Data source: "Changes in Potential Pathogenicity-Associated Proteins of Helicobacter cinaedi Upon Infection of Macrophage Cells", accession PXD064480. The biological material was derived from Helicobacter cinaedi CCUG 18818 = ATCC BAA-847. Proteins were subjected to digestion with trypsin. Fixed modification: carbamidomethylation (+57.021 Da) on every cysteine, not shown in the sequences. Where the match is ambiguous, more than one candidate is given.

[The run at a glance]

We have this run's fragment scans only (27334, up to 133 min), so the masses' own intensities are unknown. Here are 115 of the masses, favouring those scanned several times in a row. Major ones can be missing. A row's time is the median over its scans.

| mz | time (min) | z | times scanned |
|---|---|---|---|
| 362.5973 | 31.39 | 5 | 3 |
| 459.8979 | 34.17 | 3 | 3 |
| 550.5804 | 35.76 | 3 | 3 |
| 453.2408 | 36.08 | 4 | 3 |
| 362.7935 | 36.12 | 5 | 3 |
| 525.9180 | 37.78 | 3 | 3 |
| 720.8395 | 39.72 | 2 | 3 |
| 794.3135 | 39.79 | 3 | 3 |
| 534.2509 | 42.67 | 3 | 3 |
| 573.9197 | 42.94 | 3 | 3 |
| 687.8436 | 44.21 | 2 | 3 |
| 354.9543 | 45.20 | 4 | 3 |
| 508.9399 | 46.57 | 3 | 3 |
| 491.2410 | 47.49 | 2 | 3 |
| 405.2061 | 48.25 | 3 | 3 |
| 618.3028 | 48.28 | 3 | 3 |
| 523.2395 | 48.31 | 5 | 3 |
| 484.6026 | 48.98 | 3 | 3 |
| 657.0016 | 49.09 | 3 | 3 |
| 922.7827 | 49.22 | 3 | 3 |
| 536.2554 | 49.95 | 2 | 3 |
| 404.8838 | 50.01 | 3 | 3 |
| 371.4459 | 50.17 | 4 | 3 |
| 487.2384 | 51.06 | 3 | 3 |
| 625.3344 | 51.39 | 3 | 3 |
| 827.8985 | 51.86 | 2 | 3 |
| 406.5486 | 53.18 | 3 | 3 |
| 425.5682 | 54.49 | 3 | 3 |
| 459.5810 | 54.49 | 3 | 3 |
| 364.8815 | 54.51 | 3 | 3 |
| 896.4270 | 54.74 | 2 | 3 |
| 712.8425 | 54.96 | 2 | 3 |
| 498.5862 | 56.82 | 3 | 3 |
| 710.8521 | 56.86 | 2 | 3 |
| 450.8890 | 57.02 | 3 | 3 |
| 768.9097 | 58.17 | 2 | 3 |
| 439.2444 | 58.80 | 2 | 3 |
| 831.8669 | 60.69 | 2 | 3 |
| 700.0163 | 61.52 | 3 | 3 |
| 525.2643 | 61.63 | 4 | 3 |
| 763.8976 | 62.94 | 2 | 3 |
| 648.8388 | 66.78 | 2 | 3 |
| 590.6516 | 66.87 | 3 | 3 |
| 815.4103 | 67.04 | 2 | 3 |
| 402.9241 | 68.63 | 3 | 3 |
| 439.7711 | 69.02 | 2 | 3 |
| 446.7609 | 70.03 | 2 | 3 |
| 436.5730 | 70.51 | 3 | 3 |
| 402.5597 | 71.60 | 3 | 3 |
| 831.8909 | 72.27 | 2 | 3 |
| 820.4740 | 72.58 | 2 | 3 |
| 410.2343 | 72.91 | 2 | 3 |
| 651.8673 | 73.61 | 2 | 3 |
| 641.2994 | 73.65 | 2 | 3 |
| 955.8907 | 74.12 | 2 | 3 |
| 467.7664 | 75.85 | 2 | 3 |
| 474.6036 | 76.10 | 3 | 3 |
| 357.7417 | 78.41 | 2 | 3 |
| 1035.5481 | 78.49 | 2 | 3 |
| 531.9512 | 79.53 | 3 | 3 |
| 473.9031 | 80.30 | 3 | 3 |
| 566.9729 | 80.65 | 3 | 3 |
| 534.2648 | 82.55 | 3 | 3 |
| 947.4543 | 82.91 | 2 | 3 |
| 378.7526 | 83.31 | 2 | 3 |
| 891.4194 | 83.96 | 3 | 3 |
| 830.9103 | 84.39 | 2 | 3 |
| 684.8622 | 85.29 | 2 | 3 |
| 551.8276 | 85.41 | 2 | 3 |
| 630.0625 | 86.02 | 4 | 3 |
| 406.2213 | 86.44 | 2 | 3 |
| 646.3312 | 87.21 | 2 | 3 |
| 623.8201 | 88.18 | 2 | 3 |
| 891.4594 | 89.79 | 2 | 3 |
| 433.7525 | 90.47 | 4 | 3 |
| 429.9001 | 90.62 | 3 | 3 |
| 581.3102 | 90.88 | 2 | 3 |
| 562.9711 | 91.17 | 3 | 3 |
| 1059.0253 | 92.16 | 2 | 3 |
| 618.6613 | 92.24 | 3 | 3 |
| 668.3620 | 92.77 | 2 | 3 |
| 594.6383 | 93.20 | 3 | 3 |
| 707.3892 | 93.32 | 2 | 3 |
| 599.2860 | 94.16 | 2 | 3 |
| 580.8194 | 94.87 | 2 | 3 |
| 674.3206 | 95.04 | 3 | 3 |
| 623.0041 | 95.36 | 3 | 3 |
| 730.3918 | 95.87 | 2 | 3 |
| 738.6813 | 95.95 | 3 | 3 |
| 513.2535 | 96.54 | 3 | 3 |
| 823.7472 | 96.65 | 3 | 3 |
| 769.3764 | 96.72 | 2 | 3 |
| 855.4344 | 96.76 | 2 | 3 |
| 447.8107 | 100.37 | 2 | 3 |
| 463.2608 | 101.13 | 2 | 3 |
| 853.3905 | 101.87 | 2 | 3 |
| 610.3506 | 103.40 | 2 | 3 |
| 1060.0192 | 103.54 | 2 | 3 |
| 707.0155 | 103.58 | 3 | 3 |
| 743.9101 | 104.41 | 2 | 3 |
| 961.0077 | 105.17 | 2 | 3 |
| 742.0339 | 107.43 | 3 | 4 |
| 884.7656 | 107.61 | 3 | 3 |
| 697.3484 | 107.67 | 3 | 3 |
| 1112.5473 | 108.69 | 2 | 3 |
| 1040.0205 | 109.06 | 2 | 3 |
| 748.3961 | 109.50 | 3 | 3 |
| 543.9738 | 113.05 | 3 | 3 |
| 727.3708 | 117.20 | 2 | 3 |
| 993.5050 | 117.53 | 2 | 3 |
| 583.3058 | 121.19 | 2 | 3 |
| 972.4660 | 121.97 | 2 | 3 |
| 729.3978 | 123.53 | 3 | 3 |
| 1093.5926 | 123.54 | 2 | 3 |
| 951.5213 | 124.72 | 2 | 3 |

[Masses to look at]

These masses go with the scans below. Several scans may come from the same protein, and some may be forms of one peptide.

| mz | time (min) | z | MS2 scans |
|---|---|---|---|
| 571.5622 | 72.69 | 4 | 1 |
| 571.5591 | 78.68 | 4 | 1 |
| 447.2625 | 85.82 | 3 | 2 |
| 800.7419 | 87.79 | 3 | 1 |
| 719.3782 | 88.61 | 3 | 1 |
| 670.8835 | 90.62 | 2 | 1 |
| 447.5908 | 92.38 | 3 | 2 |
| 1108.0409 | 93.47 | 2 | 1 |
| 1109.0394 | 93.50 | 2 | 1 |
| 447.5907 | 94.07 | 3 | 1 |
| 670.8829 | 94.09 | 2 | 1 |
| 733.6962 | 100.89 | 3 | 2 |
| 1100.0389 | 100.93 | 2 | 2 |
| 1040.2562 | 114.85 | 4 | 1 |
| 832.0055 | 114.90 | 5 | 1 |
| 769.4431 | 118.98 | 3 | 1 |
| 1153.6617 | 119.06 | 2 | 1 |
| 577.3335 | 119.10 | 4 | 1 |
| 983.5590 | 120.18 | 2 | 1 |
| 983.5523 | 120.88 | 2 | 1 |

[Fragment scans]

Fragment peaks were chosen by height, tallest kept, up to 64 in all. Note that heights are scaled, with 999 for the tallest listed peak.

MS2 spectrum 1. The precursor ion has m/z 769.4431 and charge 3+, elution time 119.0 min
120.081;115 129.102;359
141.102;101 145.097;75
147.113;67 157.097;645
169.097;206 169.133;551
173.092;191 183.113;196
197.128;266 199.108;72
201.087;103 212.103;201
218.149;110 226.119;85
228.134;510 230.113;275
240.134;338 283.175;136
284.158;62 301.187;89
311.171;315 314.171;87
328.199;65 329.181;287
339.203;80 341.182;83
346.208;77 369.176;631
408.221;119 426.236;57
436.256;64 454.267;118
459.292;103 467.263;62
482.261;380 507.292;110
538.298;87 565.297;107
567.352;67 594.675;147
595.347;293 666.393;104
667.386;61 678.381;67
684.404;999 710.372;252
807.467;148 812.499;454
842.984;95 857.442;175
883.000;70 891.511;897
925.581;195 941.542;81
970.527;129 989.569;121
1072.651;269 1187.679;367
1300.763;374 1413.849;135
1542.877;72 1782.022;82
Proposed peptide: VGATPVPAAEILDFIKPQLQAK 99%
Protein: Lipoprotein (HCBAA847_2157, A0AAI8QI34)
Ions assigned:
120.081 → imm. F
129.102 → a2
141.102 → PA-CO internal
145.097 → AT-CO internal
147.113 → y1
157.097 → b2
169.097 → PA internal
169.133 → PV-CO internal
173.092 → AT internal
197.128 → PV internal
199.108 → TP internal
201.087 → AE internal
212.103 → GAT-H2O internal
218.149 → y2
226.119 → PQ internal
228.134 → b3
230.113 → GAT internal
240.134 → PAA internal
301.187 → a4
311.171 → b4-H2O
314.171 → AEI internal
328.199 → y3-H2O
329.181 → b4
339.203 → PQL internal
346.208 → y3
369.176 → PAAE internal
408.221 → b5-H2O
426.236 → b5
436.256 → PVPAA internal
459.292 → y4
467.263 → PQLQ internal
482.261 → PAAEI internal
507.292 → b6-H2O
538.298 → PQLQA internal
565.297 → PVPAAE internal
595.347 → PAAEIL internal
684.404 → y6
807.467 → y14++
812.499 → y7
842.984 → y15++
883.000 → y16-NH3++
891.511 → y16++
925.581 → y8
989.569 → y18++
1072.651 → y9
1187.679 → y10
1300.763 → y11
1413.849 → y12
1542.877 → y13
1782.022 → y16

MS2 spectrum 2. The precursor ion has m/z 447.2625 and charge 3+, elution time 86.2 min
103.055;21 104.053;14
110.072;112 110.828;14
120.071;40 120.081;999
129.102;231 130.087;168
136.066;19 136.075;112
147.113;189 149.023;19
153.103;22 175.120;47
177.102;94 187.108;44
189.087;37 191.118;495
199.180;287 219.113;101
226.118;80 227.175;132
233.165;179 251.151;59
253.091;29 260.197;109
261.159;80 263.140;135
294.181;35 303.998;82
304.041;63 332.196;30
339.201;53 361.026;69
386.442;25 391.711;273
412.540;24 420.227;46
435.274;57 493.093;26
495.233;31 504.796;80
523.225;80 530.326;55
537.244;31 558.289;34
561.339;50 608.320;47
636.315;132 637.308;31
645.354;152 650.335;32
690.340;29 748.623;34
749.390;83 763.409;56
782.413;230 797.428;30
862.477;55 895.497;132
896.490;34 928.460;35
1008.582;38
Proposed peptide: AFILLHDNGVIK 99%
Protein: Lipoprotein (HCBAA847_2157, A0AAI8QI34)
Ions assigned:
110.072 → imm. H
120.081 → imm. F
129.102 → y1-H2O
130.087 → y1-NH3
147.113 → y1
191.118 → a2
199.180 → IL-CO internal
219.113 → b2
227.175 → IL internal
233.165 → FI-CO internal
251.151 → LH internal
253.091 → HD internal
260.197 → y2
261.159 → FI internal
332.196 → b3
391.711 → y7++
504.796 → y9++
530.326 → y5
561.339 → y10++
645.354 → y6
782.413 → y7
895.497 → y8
1008.582 → y9

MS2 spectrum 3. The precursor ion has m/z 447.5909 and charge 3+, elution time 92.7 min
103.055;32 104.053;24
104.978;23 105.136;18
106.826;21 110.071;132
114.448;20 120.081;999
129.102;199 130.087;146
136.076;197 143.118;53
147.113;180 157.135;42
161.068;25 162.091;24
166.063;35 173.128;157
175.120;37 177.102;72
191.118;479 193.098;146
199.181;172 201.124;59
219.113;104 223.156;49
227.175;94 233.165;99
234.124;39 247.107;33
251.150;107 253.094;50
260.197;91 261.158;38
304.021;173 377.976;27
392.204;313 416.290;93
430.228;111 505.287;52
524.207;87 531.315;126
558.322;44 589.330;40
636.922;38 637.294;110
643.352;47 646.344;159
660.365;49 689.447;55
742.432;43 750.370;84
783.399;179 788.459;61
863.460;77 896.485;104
Relative to scan 2, the neutral mass is about 0.99 Da heavier. Recurring here: that scan's b2, y1 and y2. Moved by the same mass, divided by the ion's charge: that scan's y5 to 531.315, y6 to 646.344, y7 to 783.399, y7++ to 392.204, y8 to 896.485.
Proposed peptide: AFILLHDN(deam)GVIK 99%
Protein: Lipoprotein (HCBAA847_2157, A0AAI8QI34)
Ions assigned:
110.071 → imm. H
120.081 → imm. F
129.102 → y1-H2O
130.087 → y1-NH3
147.113 → y1
191.118 → a2
199.181 → IL-CO internal
219.113 → b2
223.156 → LH-CO internal
227.175 → IL internal
233.165 → FI-CO internal
251.150 → LH internal
253.094 → HD internal
260.197 → y2
261.158 → FI internal
392.204 → y7++
416.290 → y4
505.287 → y9++
531.315 → y5
646.344 → y6
783.399 → y7
896.485 → y8

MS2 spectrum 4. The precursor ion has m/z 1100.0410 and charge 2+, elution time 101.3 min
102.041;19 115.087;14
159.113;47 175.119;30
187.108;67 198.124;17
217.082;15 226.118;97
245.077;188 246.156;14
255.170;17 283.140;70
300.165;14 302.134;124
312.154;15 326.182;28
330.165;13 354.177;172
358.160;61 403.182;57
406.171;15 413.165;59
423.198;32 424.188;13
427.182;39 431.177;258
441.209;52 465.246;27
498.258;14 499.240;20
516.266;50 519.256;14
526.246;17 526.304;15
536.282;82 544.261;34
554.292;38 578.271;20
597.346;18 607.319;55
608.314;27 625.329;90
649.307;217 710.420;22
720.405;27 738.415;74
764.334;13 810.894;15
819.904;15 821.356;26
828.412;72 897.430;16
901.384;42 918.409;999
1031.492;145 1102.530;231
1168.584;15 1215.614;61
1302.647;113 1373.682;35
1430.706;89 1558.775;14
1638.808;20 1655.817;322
Proposed peptide: SVDEIPQGASIAIPGDASNMAR 99%
Protein: Lipoprotein (HCBAA847_2157, A0AAI8QI34)
Ions assigned:
159.113 → a2
175.119 → y1
187.108 → b2
198.124 → PQ-CO internal
217.082 → DE-CO internal
226.118 → PQ internal
245.077 → DE internal
246.156 → y2
283.140 → PQG internal
302.134 → b3
354.177 → PQGA internal
358.160 → DEI internal
403.182 → a4
413.165 → b4-H2O
431.177 → b4
441.209 → PQGAS internal
516.266 → a5
526.246 → b5-H2O
544.261 → b5
554.292 → PQGASI internal
578.271 → y5
608.314 → y12++
649.307 → y6
764.334 → y7
819.904 → y17-NH3++
821.356 → y8
828.412 → y17++
897.430 → b9
901.384 → y9-NH3
918.409 → y9
1031.492 → y10
1102.530 → y11
1168.584 → b12
1215.614 → y12
1302.647 → y13
1373.682 → y14
1430.706 → y15
1558.775 → y16
1655.817 → y17

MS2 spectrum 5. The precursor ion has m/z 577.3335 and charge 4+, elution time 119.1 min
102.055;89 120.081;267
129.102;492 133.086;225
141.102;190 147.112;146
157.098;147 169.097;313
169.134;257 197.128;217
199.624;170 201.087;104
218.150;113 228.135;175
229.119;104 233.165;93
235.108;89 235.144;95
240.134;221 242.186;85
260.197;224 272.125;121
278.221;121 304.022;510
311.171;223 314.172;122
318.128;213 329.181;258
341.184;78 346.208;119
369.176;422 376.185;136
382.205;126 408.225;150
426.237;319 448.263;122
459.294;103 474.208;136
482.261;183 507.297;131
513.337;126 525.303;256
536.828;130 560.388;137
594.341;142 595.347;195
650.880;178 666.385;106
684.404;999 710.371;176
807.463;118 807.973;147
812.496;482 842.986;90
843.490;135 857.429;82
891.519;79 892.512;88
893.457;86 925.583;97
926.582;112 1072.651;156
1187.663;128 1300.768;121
The same neutral mass as scan 1, at another charge and at about the same time. The peaks in common include that scan's y7, y8, y9, y10, y11, y14++, y15++ and y16++.
Proposed peptide: VGATPVPAAEILDFIKPQLQAK 99%
Protein: Lipoprotein (HCBAA847_2157, A0AAI8QI34)
Ions assigned:
102.055 → imm. E
120.081 → imm. F
129.102 → a2
141.102 → PA-CO internal
147.112 → y1
157.098 → b2
169.097 → PA internal
169.134 → PV-CO internal
197.128 → PV internal
201.087 → AE internal
218.150 → y2
228.135 → b3
229.119 → LD internal
240.134 → PAA internal
242.186 → IK internal
272.125 → AAE internal
311.171 → b4-H2O
314.172 → AEI internal
329.181 → b4
346.208 → y3
369.176 → PAAE internal
376.185 → LDF internal
408.225 → b5-H2O
426.237 → b5
459.294 → y4
482.261 → PAAEI internal
507.297 → b6-H2O
525.303 → b6
536.828 → y9++
594.341 → y10++
595.347 → PAAEIL internal
650.880 → y11++
684.404 → y6
807.463 → y14++
812.496 → y7
842.986 → y15++
843.490 → y15++ M+1
891.519 → y16++
893.457 → b10
925.583 → y8
926.582 → y8 M+1
1072.651 → y9
1187.663 → y10
1300.768 → y11

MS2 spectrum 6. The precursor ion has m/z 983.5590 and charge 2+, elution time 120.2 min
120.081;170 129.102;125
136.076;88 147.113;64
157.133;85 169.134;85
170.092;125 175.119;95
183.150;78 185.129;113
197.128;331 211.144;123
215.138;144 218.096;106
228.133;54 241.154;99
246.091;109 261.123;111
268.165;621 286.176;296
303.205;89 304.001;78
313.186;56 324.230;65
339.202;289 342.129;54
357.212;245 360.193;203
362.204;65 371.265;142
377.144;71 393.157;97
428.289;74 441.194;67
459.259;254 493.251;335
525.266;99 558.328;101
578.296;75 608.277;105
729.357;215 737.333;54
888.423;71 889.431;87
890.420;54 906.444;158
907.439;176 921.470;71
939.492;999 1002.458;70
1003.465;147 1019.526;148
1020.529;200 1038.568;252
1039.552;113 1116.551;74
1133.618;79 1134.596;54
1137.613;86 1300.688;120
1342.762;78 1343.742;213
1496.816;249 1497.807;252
Proposed peptide: LTAIAPVYVVPLGFYSQK 95%
Protein: Lipoprotein (HCBAA847_2157, A0AAI8QI34)
Ions assigned:
120.081 → imm. F
129.102 → y1-H2O
136.076 → imm. Y
147.113 → y1
157.133 → AI-CO internal
183.150 → PL-CO internal
185.129 → AI internal
197.128 → b2-H2O
211.144 → PL internal
215.138 → b2
268.165 → b3-H2O
286.176 → b3
357.212 → TAIA internal
360.193 → PVY internal
362.204 → y3
459.259 → PVYV internal
525.266 → y4
558.328 → PVYVV internal
578.296 → PLGFY internal
729.357 → y6
921.470 → y8-H2O
939.492 → y8
1038.568 → y9
1137.613 → y10
1300.688 → y11
1496.816 → y13
1497.807 → y13 M+1

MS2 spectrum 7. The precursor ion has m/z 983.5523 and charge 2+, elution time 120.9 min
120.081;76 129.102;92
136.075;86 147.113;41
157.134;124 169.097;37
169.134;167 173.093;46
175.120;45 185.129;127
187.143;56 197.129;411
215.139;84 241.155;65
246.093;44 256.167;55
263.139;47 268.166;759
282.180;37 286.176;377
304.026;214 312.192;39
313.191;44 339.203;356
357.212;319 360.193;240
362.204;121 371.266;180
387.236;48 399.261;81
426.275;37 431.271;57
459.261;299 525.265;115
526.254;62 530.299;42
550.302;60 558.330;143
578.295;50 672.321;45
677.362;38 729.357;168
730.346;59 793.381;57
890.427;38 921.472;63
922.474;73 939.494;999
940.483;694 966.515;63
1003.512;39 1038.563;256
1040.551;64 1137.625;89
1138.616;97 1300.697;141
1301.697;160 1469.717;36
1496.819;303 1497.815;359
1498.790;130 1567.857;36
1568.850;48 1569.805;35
The same precursor as scan 6. Shared peaks include that scan's y3, y4, y6, y8, y9, y10, y11 and y13.
Proposed peptide: LTAIAPVYVVPLGFYSQK 99%
Protein: Lipoprotein (HCBAA847_2157, A0AAI8QI34)
Ions assigned:
120.081 → imm. F
129.102 → y1-H2O
136.075 → imm. Y
147.113 → y1
157.134 → AI-CO internal
169.097 → AP internal
173.093 → TA internal
185.129 → AI internal
187.143 → a2
197.129 → b2-H2O
215.139 → b2
256.167 → AIA internal
263.139 → VY internal
268.166 → b3-H2O
282.180 → IAP internal
286.176 → b3
357.212 → TAIA internal
360.193 → PVY internal
362.204 → y3
371.266 → a4
399.261 → b4
459.261 → PVYV internal
525.265 → y4
558.330 → PVYVV internal
578.295 → PLGFY internal
729.357 → y6
922.474 → y8-NH3
939.494 → y8
1038.563 → y9
1137.625 → y10
1300.697 → y11
1301.697 → y11 M+1
1496.819 → y13
1497.815 → y13 M+1
1567.857 → y14
1568.850 → y14 M+1

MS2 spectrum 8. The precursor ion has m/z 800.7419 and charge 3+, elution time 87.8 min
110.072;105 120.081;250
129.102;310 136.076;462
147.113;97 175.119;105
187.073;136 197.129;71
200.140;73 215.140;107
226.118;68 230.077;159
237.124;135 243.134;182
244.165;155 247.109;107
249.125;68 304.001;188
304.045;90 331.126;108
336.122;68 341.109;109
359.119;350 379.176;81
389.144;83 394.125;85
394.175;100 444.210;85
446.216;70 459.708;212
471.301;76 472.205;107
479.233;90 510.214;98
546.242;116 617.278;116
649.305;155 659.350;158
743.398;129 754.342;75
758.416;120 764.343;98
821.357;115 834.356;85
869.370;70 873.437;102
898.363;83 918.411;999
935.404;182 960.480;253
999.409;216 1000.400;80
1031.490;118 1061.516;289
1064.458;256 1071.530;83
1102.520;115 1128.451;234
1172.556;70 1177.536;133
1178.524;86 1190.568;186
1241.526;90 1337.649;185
Proposed peptide: AKSVDEIPQGASIAIPGDASNMAR with an M+2 precursor 90%
Protein: Lipoprotein (HCBAA847_2157, A0AAI8QI34)
Ions assigned:
175.119 → y1
200.140 → b2
331.126 → GDAS internal
459.708 → y9++
649.305 → y6
743.398 → b7
764.343 → y7
821.357 → y8
918.411 → y9
1031.490 → y10
1102.520 → y11

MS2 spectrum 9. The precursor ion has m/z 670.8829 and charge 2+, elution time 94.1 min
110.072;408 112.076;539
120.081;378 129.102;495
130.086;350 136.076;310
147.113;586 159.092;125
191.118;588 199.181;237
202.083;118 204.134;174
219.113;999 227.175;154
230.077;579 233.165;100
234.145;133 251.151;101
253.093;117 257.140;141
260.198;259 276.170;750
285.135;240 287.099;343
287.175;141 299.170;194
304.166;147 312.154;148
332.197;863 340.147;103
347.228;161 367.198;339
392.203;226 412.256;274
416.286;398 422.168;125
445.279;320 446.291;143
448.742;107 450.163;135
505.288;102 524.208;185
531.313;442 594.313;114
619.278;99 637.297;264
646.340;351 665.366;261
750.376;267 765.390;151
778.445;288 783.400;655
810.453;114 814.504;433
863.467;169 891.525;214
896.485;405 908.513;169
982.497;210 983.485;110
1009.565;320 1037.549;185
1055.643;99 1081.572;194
Same neutral mass as scan 3, in a different charge state. Recurring here: scan 3's y2, y4, y5, y6, y7, y7++, y8 and y9++.
Proposed peptide: AFILLHDN(deam)GVIK 99%
Protein: Lipoprotein (HCBAA847_2157, A0AAI8QI34)
Ions assigned:
110.072 → imm. H
120.081 → imm. F
129.102 → y1-H2O
130.086 → y1-NH3
147.113 → y1
191.118 → a2
199.181 → IL-CO internal
219.113 → b2
227.175 → IL internal
251.151 → LH internal
253.093 → HD internal
260.198 → y2
332.197 → b3
392.203 → y7++
416.286 → y4
445.279 → b4
448.742 → y8++
505.288 → y9++
531.313 → y5
646.340 → y6
765.390 → y7-H2O
783.400 → y7
810.453 → b7
896.485 → y8
982.497 → b9
1009.565 → y9
1081.572 → b10

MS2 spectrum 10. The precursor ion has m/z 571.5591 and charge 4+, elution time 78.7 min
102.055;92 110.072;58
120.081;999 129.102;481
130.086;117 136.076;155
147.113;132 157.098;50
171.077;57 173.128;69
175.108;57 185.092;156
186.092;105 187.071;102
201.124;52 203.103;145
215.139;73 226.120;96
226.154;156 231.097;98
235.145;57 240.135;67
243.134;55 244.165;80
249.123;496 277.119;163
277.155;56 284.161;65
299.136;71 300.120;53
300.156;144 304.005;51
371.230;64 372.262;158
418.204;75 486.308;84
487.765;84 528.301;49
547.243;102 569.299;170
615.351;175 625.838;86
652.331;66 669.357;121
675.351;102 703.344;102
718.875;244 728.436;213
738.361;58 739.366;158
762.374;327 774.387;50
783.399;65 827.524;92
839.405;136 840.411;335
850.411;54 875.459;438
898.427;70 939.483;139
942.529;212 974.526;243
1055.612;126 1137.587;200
Proposed peptide: IKEPSNLN(deam)TTELDVIENPKK 75% or IKEPSNLNTTELDVIENPKK with an M+1 precursor 10%
The extra dalton could be deamidation or an isotope peak.
Protein: Lipoprotein (HCBAA847_2157, A0AAI8QI34)
Ions assigned under the best match:
102.055 → imm. E
129.102 → y1-H2O
130.086 → y1-NH3
147.113 → y1
235.145 → y4-NH3++
371.230 → b3
372.262 → y3
486.308 → y4
528.301 → y9++
615.351 → y5
652.331 → b6-NH3
669.357 → b6
728.436 → y6
942.529 → y8
1055.612 → y9

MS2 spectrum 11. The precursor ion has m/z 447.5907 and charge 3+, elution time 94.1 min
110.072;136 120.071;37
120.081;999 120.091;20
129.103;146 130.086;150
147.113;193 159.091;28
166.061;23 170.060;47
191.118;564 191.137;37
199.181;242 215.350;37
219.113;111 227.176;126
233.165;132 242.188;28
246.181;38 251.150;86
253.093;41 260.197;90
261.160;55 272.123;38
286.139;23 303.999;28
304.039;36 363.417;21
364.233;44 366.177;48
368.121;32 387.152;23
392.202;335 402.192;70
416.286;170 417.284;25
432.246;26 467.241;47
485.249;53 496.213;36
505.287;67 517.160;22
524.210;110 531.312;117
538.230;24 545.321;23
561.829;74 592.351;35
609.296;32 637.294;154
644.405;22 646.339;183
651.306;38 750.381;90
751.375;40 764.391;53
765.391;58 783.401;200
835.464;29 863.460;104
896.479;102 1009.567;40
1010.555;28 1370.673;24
Same precursor as scan 3. Recurring here: that scan's y2, y4, y5, y6, y7, y7++, y8 and y9++.
Proposed peptide: AFILLHDN(deam)GVIK 99%
Protein: Lipoprotein (HCBAA847_2157, A0AAI8QI34)
Ions assigned:
110.072 → imm. H
120.081 → imm. F
129.103 → y1-H2O
130.086 → y1-NH3
147.113 → y1
191.118 → a2
199.181 → IL-CO internal
219.113 → b2
227.176 → IL internal
233.165 → FI-CO internal
242.188 → y2-H2O
251.150 → LH internal
253.093 → HD internal
260.197 → y2
261.160 → FI internal
272.123 → N(deam)GV internal
364.233 → LLH internal
366.177 → LHD internal
368.121 → HDN(deam) internal
387.152 → DN(deam)GV internal
392.202 → y7++
416.286 → y4
505.287 → y9++
531.312 → y5
561.829 → y10++
646.339 → y6
765.391 → y7-H2O
783.401 → y7
896.479 → y8
1009.567 → y9

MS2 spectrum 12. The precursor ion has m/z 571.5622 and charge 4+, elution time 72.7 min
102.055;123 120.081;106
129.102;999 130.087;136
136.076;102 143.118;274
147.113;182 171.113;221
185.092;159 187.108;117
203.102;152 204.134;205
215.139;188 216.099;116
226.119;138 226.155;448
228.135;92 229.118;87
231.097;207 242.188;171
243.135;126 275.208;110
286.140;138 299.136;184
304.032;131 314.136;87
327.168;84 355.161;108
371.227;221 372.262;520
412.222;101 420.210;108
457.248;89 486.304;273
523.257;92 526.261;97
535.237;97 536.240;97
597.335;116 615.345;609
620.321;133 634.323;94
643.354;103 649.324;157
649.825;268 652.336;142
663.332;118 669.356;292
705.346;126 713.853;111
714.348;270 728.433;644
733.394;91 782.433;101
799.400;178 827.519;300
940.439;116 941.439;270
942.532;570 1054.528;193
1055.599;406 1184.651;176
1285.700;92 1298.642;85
Proposed peptide: IKEPSNLNTTELDVIENPKK with an M+1 precursor 99%
Protein: Lipoprotein (HCBAA847_2157, A0AAI8QI34)
Ions assigned:
102.055 → imm. E
129.102 → y1-H2O
130.087 → y1-NH3
147.113 → y1
242.188 → b2
275.208 → y2
299.136 → PSN internal
314.136 → EPS internal
371.227 → b3
372.262 → y3
412.222 → PSNL internal
486.304 → y4
526.261 → PSNLN internal
597.335 → y5-H2O
615.345 → y5
643.354 → y11++
652.336 → b6-NH3
669.356 → b6
728.433 → y6
782.433 → b7
942.532 → y8
1055.599 → y9
1184.651 → y10
1285.700 → y11

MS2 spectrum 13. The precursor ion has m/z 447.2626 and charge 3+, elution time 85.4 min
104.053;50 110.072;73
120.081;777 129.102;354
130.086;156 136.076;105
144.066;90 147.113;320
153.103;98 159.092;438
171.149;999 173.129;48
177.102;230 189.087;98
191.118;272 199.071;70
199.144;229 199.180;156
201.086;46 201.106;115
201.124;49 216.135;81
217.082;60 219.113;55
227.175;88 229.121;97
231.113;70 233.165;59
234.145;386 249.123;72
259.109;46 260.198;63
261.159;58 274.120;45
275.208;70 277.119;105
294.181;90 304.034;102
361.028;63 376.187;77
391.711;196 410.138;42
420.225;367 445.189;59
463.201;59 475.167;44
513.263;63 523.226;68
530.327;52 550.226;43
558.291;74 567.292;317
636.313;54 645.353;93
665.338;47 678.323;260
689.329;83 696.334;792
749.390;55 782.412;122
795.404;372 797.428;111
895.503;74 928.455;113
Same precursor as scan 2. Recurring here: that scan's b2, y1, y2, y5, y6, y7, y7++ and y8.
Proposed peptide: AFILLHDNGVIK 99%
Protein: Lipoprotein (HCBAA847_2157, A0AAI8QI34)
Ions assigned:
110.072 → imm. H
120.081 → imm. F
129.102 → y1-H2O
130.086 → y1-NH3
147.113 → y1
191.118 → a2
201.106 → b2-H2O
219.113 → b2
260.198 → y2
391.711 → y7++
530.327 → y5
645.353 → y6
782.412 → y7
895.503 → y8

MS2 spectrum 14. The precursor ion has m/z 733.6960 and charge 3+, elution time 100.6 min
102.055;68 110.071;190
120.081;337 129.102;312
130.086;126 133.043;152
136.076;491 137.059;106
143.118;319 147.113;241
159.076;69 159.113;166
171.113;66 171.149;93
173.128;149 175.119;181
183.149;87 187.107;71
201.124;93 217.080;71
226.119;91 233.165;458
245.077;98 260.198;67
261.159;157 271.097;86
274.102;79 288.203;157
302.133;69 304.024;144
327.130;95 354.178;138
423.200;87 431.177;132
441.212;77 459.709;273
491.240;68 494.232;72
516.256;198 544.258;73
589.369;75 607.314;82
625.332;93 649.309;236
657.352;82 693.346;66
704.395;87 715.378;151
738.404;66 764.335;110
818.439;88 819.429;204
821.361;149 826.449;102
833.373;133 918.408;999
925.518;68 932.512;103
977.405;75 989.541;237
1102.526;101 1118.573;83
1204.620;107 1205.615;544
The same neutral mass as scan 4, in a different charge state. Recurring here: scan 4's b4, b5, y1, y6, y7, y8, y9 and y11.
Proposed peptide: SVDEIPQGASIAIPGDASNMAR 99%
Protein: Lipoprotein (HCBAA847_2157, A0AAI8QI34)
Ions assigned:
102.055 → imm. E
159.113 → a2
175.119 → y1
187.107 → b2
274.102 → DAS internal
302.133 → b3
354.178 → PQGA internal
431.177 → b4
441.212 → PQGAS internal
459.709 → y9++
491.240 → y4
516.256 → y10++
544.258 → b5
649.309 → y6
764.335 → y7
821.361 → y8
918.408 → y9
1102.526 → y11

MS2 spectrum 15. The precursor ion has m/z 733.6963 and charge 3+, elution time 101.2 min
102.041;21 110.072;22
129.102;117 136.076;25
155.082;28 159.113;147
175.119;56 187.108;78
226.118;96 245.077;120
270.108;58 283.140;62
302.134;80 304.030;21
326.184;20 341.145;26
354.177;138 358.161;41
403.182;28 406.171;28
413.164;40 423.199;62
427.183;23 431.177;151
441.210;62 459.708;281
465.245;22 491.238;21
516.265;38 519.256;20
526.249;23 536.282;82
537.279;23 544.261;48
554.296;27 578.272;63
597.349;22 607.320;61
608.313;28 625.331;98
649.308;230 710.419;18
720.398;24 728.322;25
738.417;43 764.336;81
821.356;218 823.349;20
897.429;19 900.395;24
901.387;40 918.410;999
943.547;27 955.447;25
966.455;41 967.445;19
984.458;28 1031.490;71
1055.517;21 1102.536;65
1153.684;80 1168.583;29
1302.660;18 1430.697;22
Same neutral mass as scan 4, in a different charge state and at about the same time. Shared peaks include that scan's y6, y7, y8, y9, y10, y11, y12++ and y15.
Proposed peptide: SVDEIPQGASIAIPGDASNMAR 99%
Protein: Lipoprotein (HCBAA847_2157, A0AAI8QI34)
Ions assigned:
155.082 → PG internal
159.113 → a2
175.119 → y1
187.108 → b2
226.118 → PQ internal
245.077 → DE internal
270.108 → PGD internal
283.140 → PQG internal
302.134 → b3
341.145 → PGDA internal
354.177 → PQGA internal
358.161 → DEI internal
403.182 → a4
413.164 → b4-H2O
431.177 → b4
441.210 → PQGAS internal
459.708 → y9++
491.238 → y4
516.265 → a5
526.249 → b5-H2O
544.261 → b5
554.296 → PQGASI internal
578.272 → y5
608.313 → y12++
649.308 → y6
764.336 → y7
821.356 → y8
897.429 → b9
900.395 → y9-H2O
901.387 → y9-NH3
918.410 → y9
966.455 → b10-H2O
967.445 → b10-NH3
984.458 → b10
1031.490 → y10
1102.536 → y11
1168.583 → b12
1430.697 → y15

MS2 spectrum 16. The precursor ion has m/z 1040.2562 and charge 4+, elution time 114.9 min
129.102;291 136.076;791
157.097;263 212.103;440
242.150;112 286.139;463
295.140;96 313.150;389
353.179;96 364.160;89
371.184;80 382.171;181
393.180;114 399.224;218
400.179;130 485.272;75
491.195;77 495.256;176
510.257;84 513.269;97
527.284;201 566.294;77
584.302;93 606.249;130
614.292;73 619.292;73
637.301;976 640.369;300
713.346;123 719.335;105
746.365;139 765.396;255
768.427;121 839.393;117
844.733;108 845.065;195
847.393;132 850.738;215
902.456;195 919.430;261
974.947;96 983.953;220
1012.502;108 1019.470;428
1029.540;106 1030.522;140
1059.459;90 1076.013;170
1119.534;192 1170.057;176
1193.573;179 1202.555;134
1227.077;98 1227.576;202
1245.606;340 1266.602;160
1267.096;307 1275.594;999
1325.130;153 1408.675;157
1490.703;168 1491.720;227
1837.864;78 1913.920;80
Proposed peptide: GVEIQIQNFTDYVVPNTSLAEGSSDANLYQHKPFMDK with an M+2 precursor 99%
Protein: Lipoprotein (HCBAA847_2157, A0AAI8QI34)
Ions assigned:
129.102 → a2
136.076 → imm. Y
157.097 → b2
212.103 → PN internal
242.150 → IQ internal
286.139 → b3
295.140 → PNT-H2O internal
313.150 → PNT internal
393.180 → y3
399.224 → b4
491.195 → PFMD internal
510.257 → b5-NH3
513.269 → PNTSL internal
527.284 → b5
584.302 → PNTSLA internal
619.292 → y5-H2O
637.301 → y5
640.369 → b6
746.365 → y12++
765.396 → y6
768.427 → b7
847.393 → y14++
850.738 → y23+++
902.456 → y7
919.430 → y16++
974.947 → y17-H2O++
983.953 → y17++
1012.502 → b9-NH3
1019.470 → y18++
1029.540 → b9
1030.522 → y8
1076.013 → y19++
1119.534 → y20++
1170.057 → y21++
1193.573 → y9
1227.077 → y22++
1227.576 → y22++ M+1
1245.606 → b11
1266.602 → y23-H2O++
1267.096 → y23-NH3++
1275.594 → y23++
1325.130 → y24++
1408.675 → b12
1490.703 → b13-NH3
1491.720 → y12
1837.864 → y16

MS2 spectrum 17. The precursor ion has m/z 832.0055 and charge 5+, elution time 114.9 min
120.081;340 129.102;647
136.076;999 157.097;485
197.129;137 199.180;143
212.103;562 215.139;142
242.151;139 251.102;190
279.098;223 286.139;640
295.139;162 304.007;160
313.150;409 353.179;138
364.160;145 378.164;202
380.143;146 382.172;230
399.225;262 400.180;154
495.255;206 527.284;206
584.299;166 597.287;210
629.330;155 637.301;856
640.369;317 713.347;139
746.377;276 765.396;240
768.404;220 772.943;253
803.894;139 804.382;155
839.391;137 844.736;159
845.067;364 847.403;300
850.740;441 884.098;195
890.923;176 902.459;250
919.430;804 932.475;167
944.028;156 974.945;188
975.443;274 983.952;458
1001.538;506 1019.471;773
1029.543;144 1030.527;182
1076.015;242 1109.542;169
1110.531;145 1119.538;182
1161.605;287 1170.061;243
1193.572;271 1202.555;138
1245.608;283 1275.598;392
Proposed peptide: GVEIQIQNFTDYVVPNTSLAEGSSDANLYQHKPFMDK 99%
Protein: Lipoprotein (HCBAA847_2157, A0AAI8QI34)
Ions assigned:
120.081 → imm. F
129.102 → a2
136.076 → imm. Y
157.097 → b2
197.129 → VP internal
212.103 → PN internal
242.151 → IQ internal
251.102 → DY-CO internal
279.098 → DY internal
286.139 → b3
295.139 → PNT-H2O internal
313.150 → PNT internal
378.164 → DYV internal
380.143 → TDY internal
399.225 → b4
527.284 → b5
597.287 → y9++
637.301 → y5
640.369 → b6
746.377 → y12++
765.396 → y6
803.894 → y13++
847.403 → y14++
850.740 → y23+++
890.923 → y15++
902.459 → y7
919.430 → y16++
974.945 → y17-H2O++
975.443 → y17-NH3++
983.952 → y17++
1001.538 → a9
1019.471 → y18++
1029.543 → b9
1030.527 → y8
1076.015 → y19++
1110.531 → y20-H2O++
1119.538 → y20++
1170.061 → y21++
1193.572 → y9
1245.608 → b11
1275.598 → y23++

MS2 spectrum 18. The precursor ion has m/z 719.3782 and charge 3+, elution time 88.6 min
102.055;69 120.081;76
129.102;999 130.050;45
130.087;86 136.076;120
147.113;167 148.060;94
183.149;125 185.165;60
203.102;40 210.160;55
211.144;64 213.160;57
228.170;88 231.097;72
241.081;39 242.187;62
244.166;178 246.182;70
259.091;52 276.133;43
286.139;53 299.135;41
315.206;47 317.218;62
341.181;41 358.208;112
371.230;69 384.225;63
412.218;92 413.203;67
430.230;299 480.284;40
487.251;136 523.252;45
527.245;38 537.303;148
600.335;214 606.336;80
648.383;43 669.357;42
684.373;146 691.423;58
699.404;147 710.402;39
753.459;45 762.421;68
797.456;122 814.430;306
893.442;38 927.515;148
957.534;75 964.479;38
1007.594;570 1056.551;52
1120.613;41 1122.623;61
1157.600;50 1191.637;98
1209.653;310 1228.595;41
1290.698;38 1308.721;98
Proposed peptide: IKEPSNLN(deam)TTELDVIENPK with an M+1 precursor 85%
Protein: Lipoprotein (HCBAA847_2157, A0AAI8QI34)
Ions assigned:
102.055 → imm. E
129.102 → y1-H2O
130.087 → y1-NH3
147.113 → y1
242.187 → b2
244.166 → y2
299.135 → PSN internal
341.181 → y3-NH3
358.208 → y3
371.230 → b3
412.218 → PSNL internal
487.251 → y4
527.245 → PSNLN(deam) internal
537.303 → b5-H2O
600.335 → y5
669.357 → b6
699.404 → y6
814.430 → y7
927.515 → y8
1056.551 → y9
1157.600 → y10
1228.595 → b11

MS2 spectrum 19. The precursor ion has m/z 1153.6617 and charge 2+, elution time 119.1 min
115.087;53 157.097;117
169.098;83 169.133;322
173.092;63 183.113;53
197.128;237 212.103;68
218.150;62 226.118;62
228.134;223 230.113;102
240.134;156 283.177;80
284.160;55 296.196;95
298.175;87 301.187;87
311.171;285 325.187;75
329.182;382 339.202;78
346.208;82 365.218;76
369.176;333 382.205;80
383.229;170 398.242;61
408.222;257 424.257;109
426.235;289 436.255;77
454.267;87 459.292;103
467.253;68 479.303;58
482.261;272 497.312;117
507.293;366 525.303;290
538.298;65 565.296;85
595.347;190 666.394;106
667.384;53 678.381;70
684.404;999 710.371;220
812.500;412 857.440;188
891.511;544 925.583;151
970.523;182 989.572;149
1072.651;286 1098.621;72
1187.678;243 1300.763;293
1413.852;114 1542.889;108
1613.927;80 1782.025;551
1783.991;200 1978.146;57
Same neutral mass as scan 1, at another charge and at about the same time. The peaks in common include that scan's y9, y10, y11, y12, y13, y16, y16++ and y18++.
Proposed peptide: VGATPVPAAEILDFIKPQLQAK 99%
Protein: Lipoprotein (HCBAA847_2157, A0AAI8QI34)
Ions assigned:
157.097 → b2
169.098 → PA internal
169.133 → PV-CO internal
173.092 → AT internal
197.128 → PV internal
212.103 → GAT-H2O internal
218.150 → y2
226.118 → PQ internal
228.134 → b3
230.113 → GAT internal
240.134 → PAA internal
298.175 → TPV internal
301.187 → a4
311.171 → b4-H2O
329.182 → b4
339.202 → PQL internal
346.208 → y3
365.218 → PVPA internal
369.176 → PAAE internal
398.242 → a5
408.222 → b5-H2O
426.235 → b5
436.255 → PVPAA internal
459.292 → y4
482.261 → PAAEI internal
497.312 → a6
507.293 → b6-H2O
525.303 → b6
538.298 → PQLQA internal
565.296 → PVPAAE internal
595.347 → PAAEIL internal
667.384 → y6-NH3
684.404 → y6
812.500 → y7
891.511 → y16++
925.583 → y8
989.572 → y18++
1072.651 → y9
1187.678 → y10
1300.763 → y11
1413.852 → y12
1542.889 → y13
1613.927 → y14
1782.025 → y16
1978.146 → y18

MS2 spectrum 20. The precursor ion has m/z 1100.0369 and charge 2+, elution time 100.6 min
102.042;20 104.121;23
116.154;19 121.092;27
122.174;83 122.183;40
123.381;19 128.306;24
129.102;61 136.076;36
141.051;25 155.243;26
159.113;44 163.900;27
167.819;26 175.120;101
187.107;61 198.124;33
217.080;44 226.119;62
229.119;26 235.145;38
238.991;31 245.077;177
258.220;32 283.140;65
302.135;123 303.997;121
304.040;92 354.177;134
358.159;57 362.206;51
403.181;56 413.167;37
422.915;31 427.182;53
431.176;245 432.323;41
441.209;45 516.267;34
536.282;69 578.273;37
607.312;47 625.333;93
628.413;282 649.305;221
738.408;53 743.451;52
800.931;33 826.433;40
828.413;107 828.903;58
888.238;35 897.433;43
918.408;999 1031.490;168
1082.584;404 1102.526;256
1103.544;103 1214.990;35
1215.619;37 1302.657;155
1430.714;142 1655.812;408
The same neutral mass as scan 14, at another charge and at about the same time. Recurring here: that scan's b2, b3, b4, y1, y6, y9 and y11.
Proposed peptide: SVDEIPQGASIAIPGDASNMAR 99%
Protein: Lipoprotein (HCBAA847_2157, A0AAI8QI34)
Ions assigned:
159.113 → a2
175.120 → y1
187.107 → b2
198.124 → PQ-CO internal
226.119 → PQ internal
245.077 → DE internal
283.140 → PQG internal
302.135 → b3
354.177 → PQGA internal
358.159 → DEI internal
403.181 → a4
413.167 → b4-H2O
431.176 → b4
441.209 → PQGAS internal
578.273 → y5
649.305 → y6
828.413 → y17++
897.433 → b9
918.408 → y9
1031.490 → y10
1102.526 → y11
1215.619 → y12
1302.657 → y13
1430.714 → y15
1655.812 → y17

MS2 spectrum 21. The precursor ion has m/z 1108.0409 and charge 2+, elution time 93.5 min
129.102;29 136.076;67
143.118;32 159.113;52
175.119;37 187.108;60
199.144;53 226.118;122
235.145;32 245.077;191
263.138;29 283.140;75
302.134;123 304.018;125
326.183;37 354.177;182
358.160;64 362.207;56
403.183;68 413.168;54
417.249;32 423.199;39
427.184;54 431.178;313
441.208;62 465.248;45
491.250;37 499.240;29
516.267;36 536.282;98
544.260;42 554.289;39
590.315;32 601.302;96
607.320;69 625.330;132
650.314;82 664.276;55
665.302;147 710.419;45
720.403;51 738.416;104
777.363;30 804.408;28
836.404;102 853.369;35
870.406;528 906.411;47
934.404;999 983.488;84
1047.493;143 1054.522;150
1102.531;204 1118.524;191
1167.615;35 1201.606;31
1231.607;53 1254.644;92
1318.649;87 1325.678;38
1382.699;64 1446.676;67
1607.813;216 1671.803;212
Compared with scan 4, the neutral mass is about 16.00 Da heavier. Recurring here: that scan's b2, b3, b4, b5 and y1. Shifted by that mass: that scan's y6 to 665.302, y9 to 934.404, y10 to 1047.493, y11 to 1118.524, y12 to 1231.607.
Proposed peptide: SVDEIPQGASIAIPGDASNM(ox)AR 99%
Protein: Lipoprotein (HCBAA847_2157, A0AAI8QI34)
Ions assigned:
159.113 → a2
175.119 → y1
187.108 → b2
226.118 → PQ internal
245.077 → DE internal
283.140 → PQG internal
302.134 → b3
354.177 → PQGA internal
358.160 → DEI internal
403.183 → a4
413.168 → b4-H2O
431.178 → b4
441.208 → PQGAS internal
516.267 → a5
544.260 → b5
554.289 → PQGASI internal
601.302 → y6-CH4SO
665.302 → y6
804.408 → y17-CH4SO++
836.404 → y17++
870.406 → y9-CH4SO
934.404 → y9
983.488 → y10-CH4SO
1047.493 → y10
1054.522 → y11-CH4SO
1118.524 → y11
1167.615 → y12-CH4SO
1231.607 → y12
1254.644 → y13-CH4SO
1318.649 → y13
1325.678 → y14-CH4SO
1382.699 → y15-CH4SO
1607.813 → y17-CH4SO
1671.803 → y17

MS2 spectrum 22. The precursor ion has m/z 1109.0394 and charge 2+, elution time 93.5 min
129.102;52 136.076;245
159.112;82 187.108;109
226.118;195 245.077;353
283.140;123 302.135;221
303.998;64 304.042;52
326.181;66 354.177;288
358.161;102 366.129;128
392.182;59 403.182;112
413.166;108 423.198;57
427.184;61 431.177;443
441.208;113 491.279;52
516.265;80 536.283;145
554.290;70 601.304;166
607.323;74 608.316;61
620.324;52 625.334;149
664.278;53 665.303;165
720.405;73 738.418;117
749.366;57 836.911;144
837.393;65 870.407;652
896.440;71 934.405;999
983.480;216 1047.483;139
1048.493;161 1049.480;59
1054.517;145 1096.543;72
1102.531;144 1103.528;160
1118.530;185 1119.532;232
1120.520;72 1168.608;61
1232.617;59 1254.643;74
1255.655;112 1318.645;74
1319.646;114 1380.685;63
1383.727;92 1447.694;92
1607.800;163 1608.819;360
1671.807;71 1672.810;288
Proposed peptide: SVDEIPQGASIAIPGDASNM(ox)AR with an M+2 precursor 90%
Protein: Lipoprotein (HCBAA847_2157, A0AAI8QI34)
Ions assigned:
159.112 → a2
187.108 → b2
283.140 → PQG internal
302.135 → b3
354.177 → PQGA internal
358.161 → DEI internal
403.182 → a4
413.166 → b4-H2O
431.177 → b4
441.208 → PQGAS internal
554.290 → PQGASI internal
601.304 → y6-CH4SO
665.303 → y6
870.407 → y9-CH4SO
934.405 → y9
1047.483 → y10
1048.493 → y10 M+1
1118.530 → y11
1119.532 → y11 M+1
1254.643 → y13-CH4SO
1255.655 → y13-CH4SO M+1
1318.645 → y13
1319.646 → y13 M+1
1671.807 → y17
1672.810 → y17 M+1

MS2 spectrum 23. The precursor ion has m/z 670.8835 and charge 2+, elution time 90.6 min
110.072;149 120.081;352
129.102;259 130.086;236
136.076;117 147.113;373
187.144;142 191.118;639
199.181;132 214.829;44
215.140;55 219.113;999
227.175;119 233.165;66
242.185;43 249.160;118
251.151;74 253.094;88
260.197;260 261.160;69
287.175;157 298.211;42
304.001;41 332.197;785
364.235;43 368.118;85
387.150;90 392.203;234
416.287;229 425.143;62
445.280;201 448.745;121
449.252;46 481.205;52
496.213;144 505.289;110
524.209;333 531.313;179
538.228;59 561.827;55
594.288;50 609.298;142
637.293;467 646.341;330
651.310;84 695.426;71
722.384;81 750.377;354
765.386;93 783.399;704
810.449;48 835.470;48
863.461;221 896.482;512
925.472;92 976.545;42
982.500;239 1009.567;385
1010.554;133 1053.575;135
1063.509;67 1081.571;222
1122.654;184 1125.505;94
Same precursor as scan 9, but 3 min earlier. Shared peaks include that scan's y5, y6, y7, y7++, y8, y8++, y9 and y9++.
Proposed peptide: AFILLHDN(deam)GVIK 99%
Protein: Lipoprotein (HCBAA847_2157, A0AAI8QI34)
Ions assigned:
110.072 → imm. H
120.081 → imm. F
129.102 → y1-H2O
130.086 → y1-NH3
147.113 → y1
191.118 → a2
199.181 → IL-CO internal
219.113 → b2
227.175 → IL internal
233.165 → FI-CO internal
242.185 → y2-H2O
251.151 → LH internal
253.094 → HD internal
260.197 → y2
261.160 → FI internal
332.197 → b3
364.235 → LLH internal
368.118 → HDN(deam) internal
387.150 → DN(deam)GV internal
392.203 → y7++
416.287 → y4
425.143 → HDN(deam)G internal
445.280 → b4
448.745 → y8++
481.205 → LHDN(deam) internal
505.289 → y9++
531.313 → y5
561.827 → y10++
646.341 → y6
695.426 → b6
765.386 → y7-H2O
783.399 → y7
810.449 → b7
896.482 → y8
925.472 → b8
982.500 → b9
1009.567 → y9
1053.575 → a10
1081.571 → b10
1122.654 → y10

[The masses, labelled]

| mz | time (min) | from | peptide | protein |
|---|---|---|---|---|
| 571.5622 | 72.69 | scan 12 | IKEPSNLNTTELDVIENPKK with an M+1 precursor | Lipoprotein (A0AAI8QI34) |
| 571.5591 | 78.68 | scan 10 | IKEPSNLN(deam)TTELDVIENPKK (uncertain) | Lipoprotein (A0AAI8QI34) |
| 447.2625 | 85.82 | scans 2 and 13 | AFILLHDNGVIK | Lipoprotein (A0AAI8QI34) |
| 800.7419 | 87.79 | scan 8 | AKSVDEIPQGASIAIPGDASNMAR with an M+2 precursor | Lipoprotein (A0AAI8QI34) |
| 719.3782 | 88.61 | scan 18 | IKEPSNLN(deam)TTELDVIENPK with an M+1 precursor | Lipoprotein (A0AAI8QI34) |
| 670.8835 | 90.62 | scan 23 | AFILLHDN(deam)GVIK | Lipoprotein (A0AAI8QI34) |
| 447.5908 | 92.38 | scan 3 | AFILLHDN(deam)GVIK | Lipoprotein (A0AAI8QI34) |
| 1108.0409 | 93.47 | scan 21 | SVDEIPQGASIAIPGDASNM(ox)AR | Lipoprotein (A0AAI8QI34) |
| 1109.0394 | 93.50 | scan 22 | SVDEIPQGASIAIPGDASNM(ox)AR with an M+2 precursor | Lipoprotein (A0AAI8QI34) |
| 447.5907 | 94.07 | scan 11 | AFILLHDN(deam)GVIK | Lipoprotein (A0AAI8QI34) |
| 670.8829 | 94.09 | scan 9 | AFILLHDN(deam)GVIK | Lipoprotein (A0AAI8QI34) |
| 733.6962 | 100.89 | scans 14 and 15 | SVDEIPQGASIAIPGDASNMAR | Lipoprotein (A0AAI8QI34) |
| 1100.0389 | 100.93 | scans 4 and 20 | SVDEIPQGASIAIPGDASNMAR | Lipoprotein (A0AAI8QI34) |
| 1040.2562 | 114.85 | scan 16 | GVEIQIQNFTDYVVPNTSLAEGSSDANLYQHKPFMDK with an M+2 precursor | Lipoprotein (A0AAI8QI34) |
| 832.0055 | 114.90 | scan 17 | GVEIQIQNFTDYVVPNTSLAEGSSDANLYQHKPFMDK | Lipoprotein (A0AAI8QI34) |
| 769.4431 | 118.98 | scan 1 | VGATPVPAAEILDFIKPQLQAK | Lipoprotein (A0AAI8QI34) |
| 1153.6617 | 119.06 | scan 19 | VGATPVPAAEILDFIKPQLQAK | Lipoprotein (A0AAI8QI34) |
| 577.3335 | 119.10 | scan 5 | VGATPVPAAEILDFIKPQLQAK | Lipoprotein (A0AAI8QI34) |
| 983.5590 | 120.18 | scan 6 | LTAIAPVYVVPLGFYSQK | Lipoprotein (A0AAI8QI34) |
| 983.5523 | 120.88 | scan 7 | LTAIAPVYVVPLGFYSQK | Lipoprotein (A0AAI8QI34) |

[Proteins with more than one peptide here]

- Scans 1, 2, 3, 4, 5, 6, 7, 8, 9, 10, 11, 12, 13, 14, 15, 16, 17, 18, 19, 20, 21, 22 and 23: 8 peptides of Lipoprotein (HCBAA847_2157, A0AAI8QI34). These scans cover residues 40-98 and 107-180 of its 275 residues.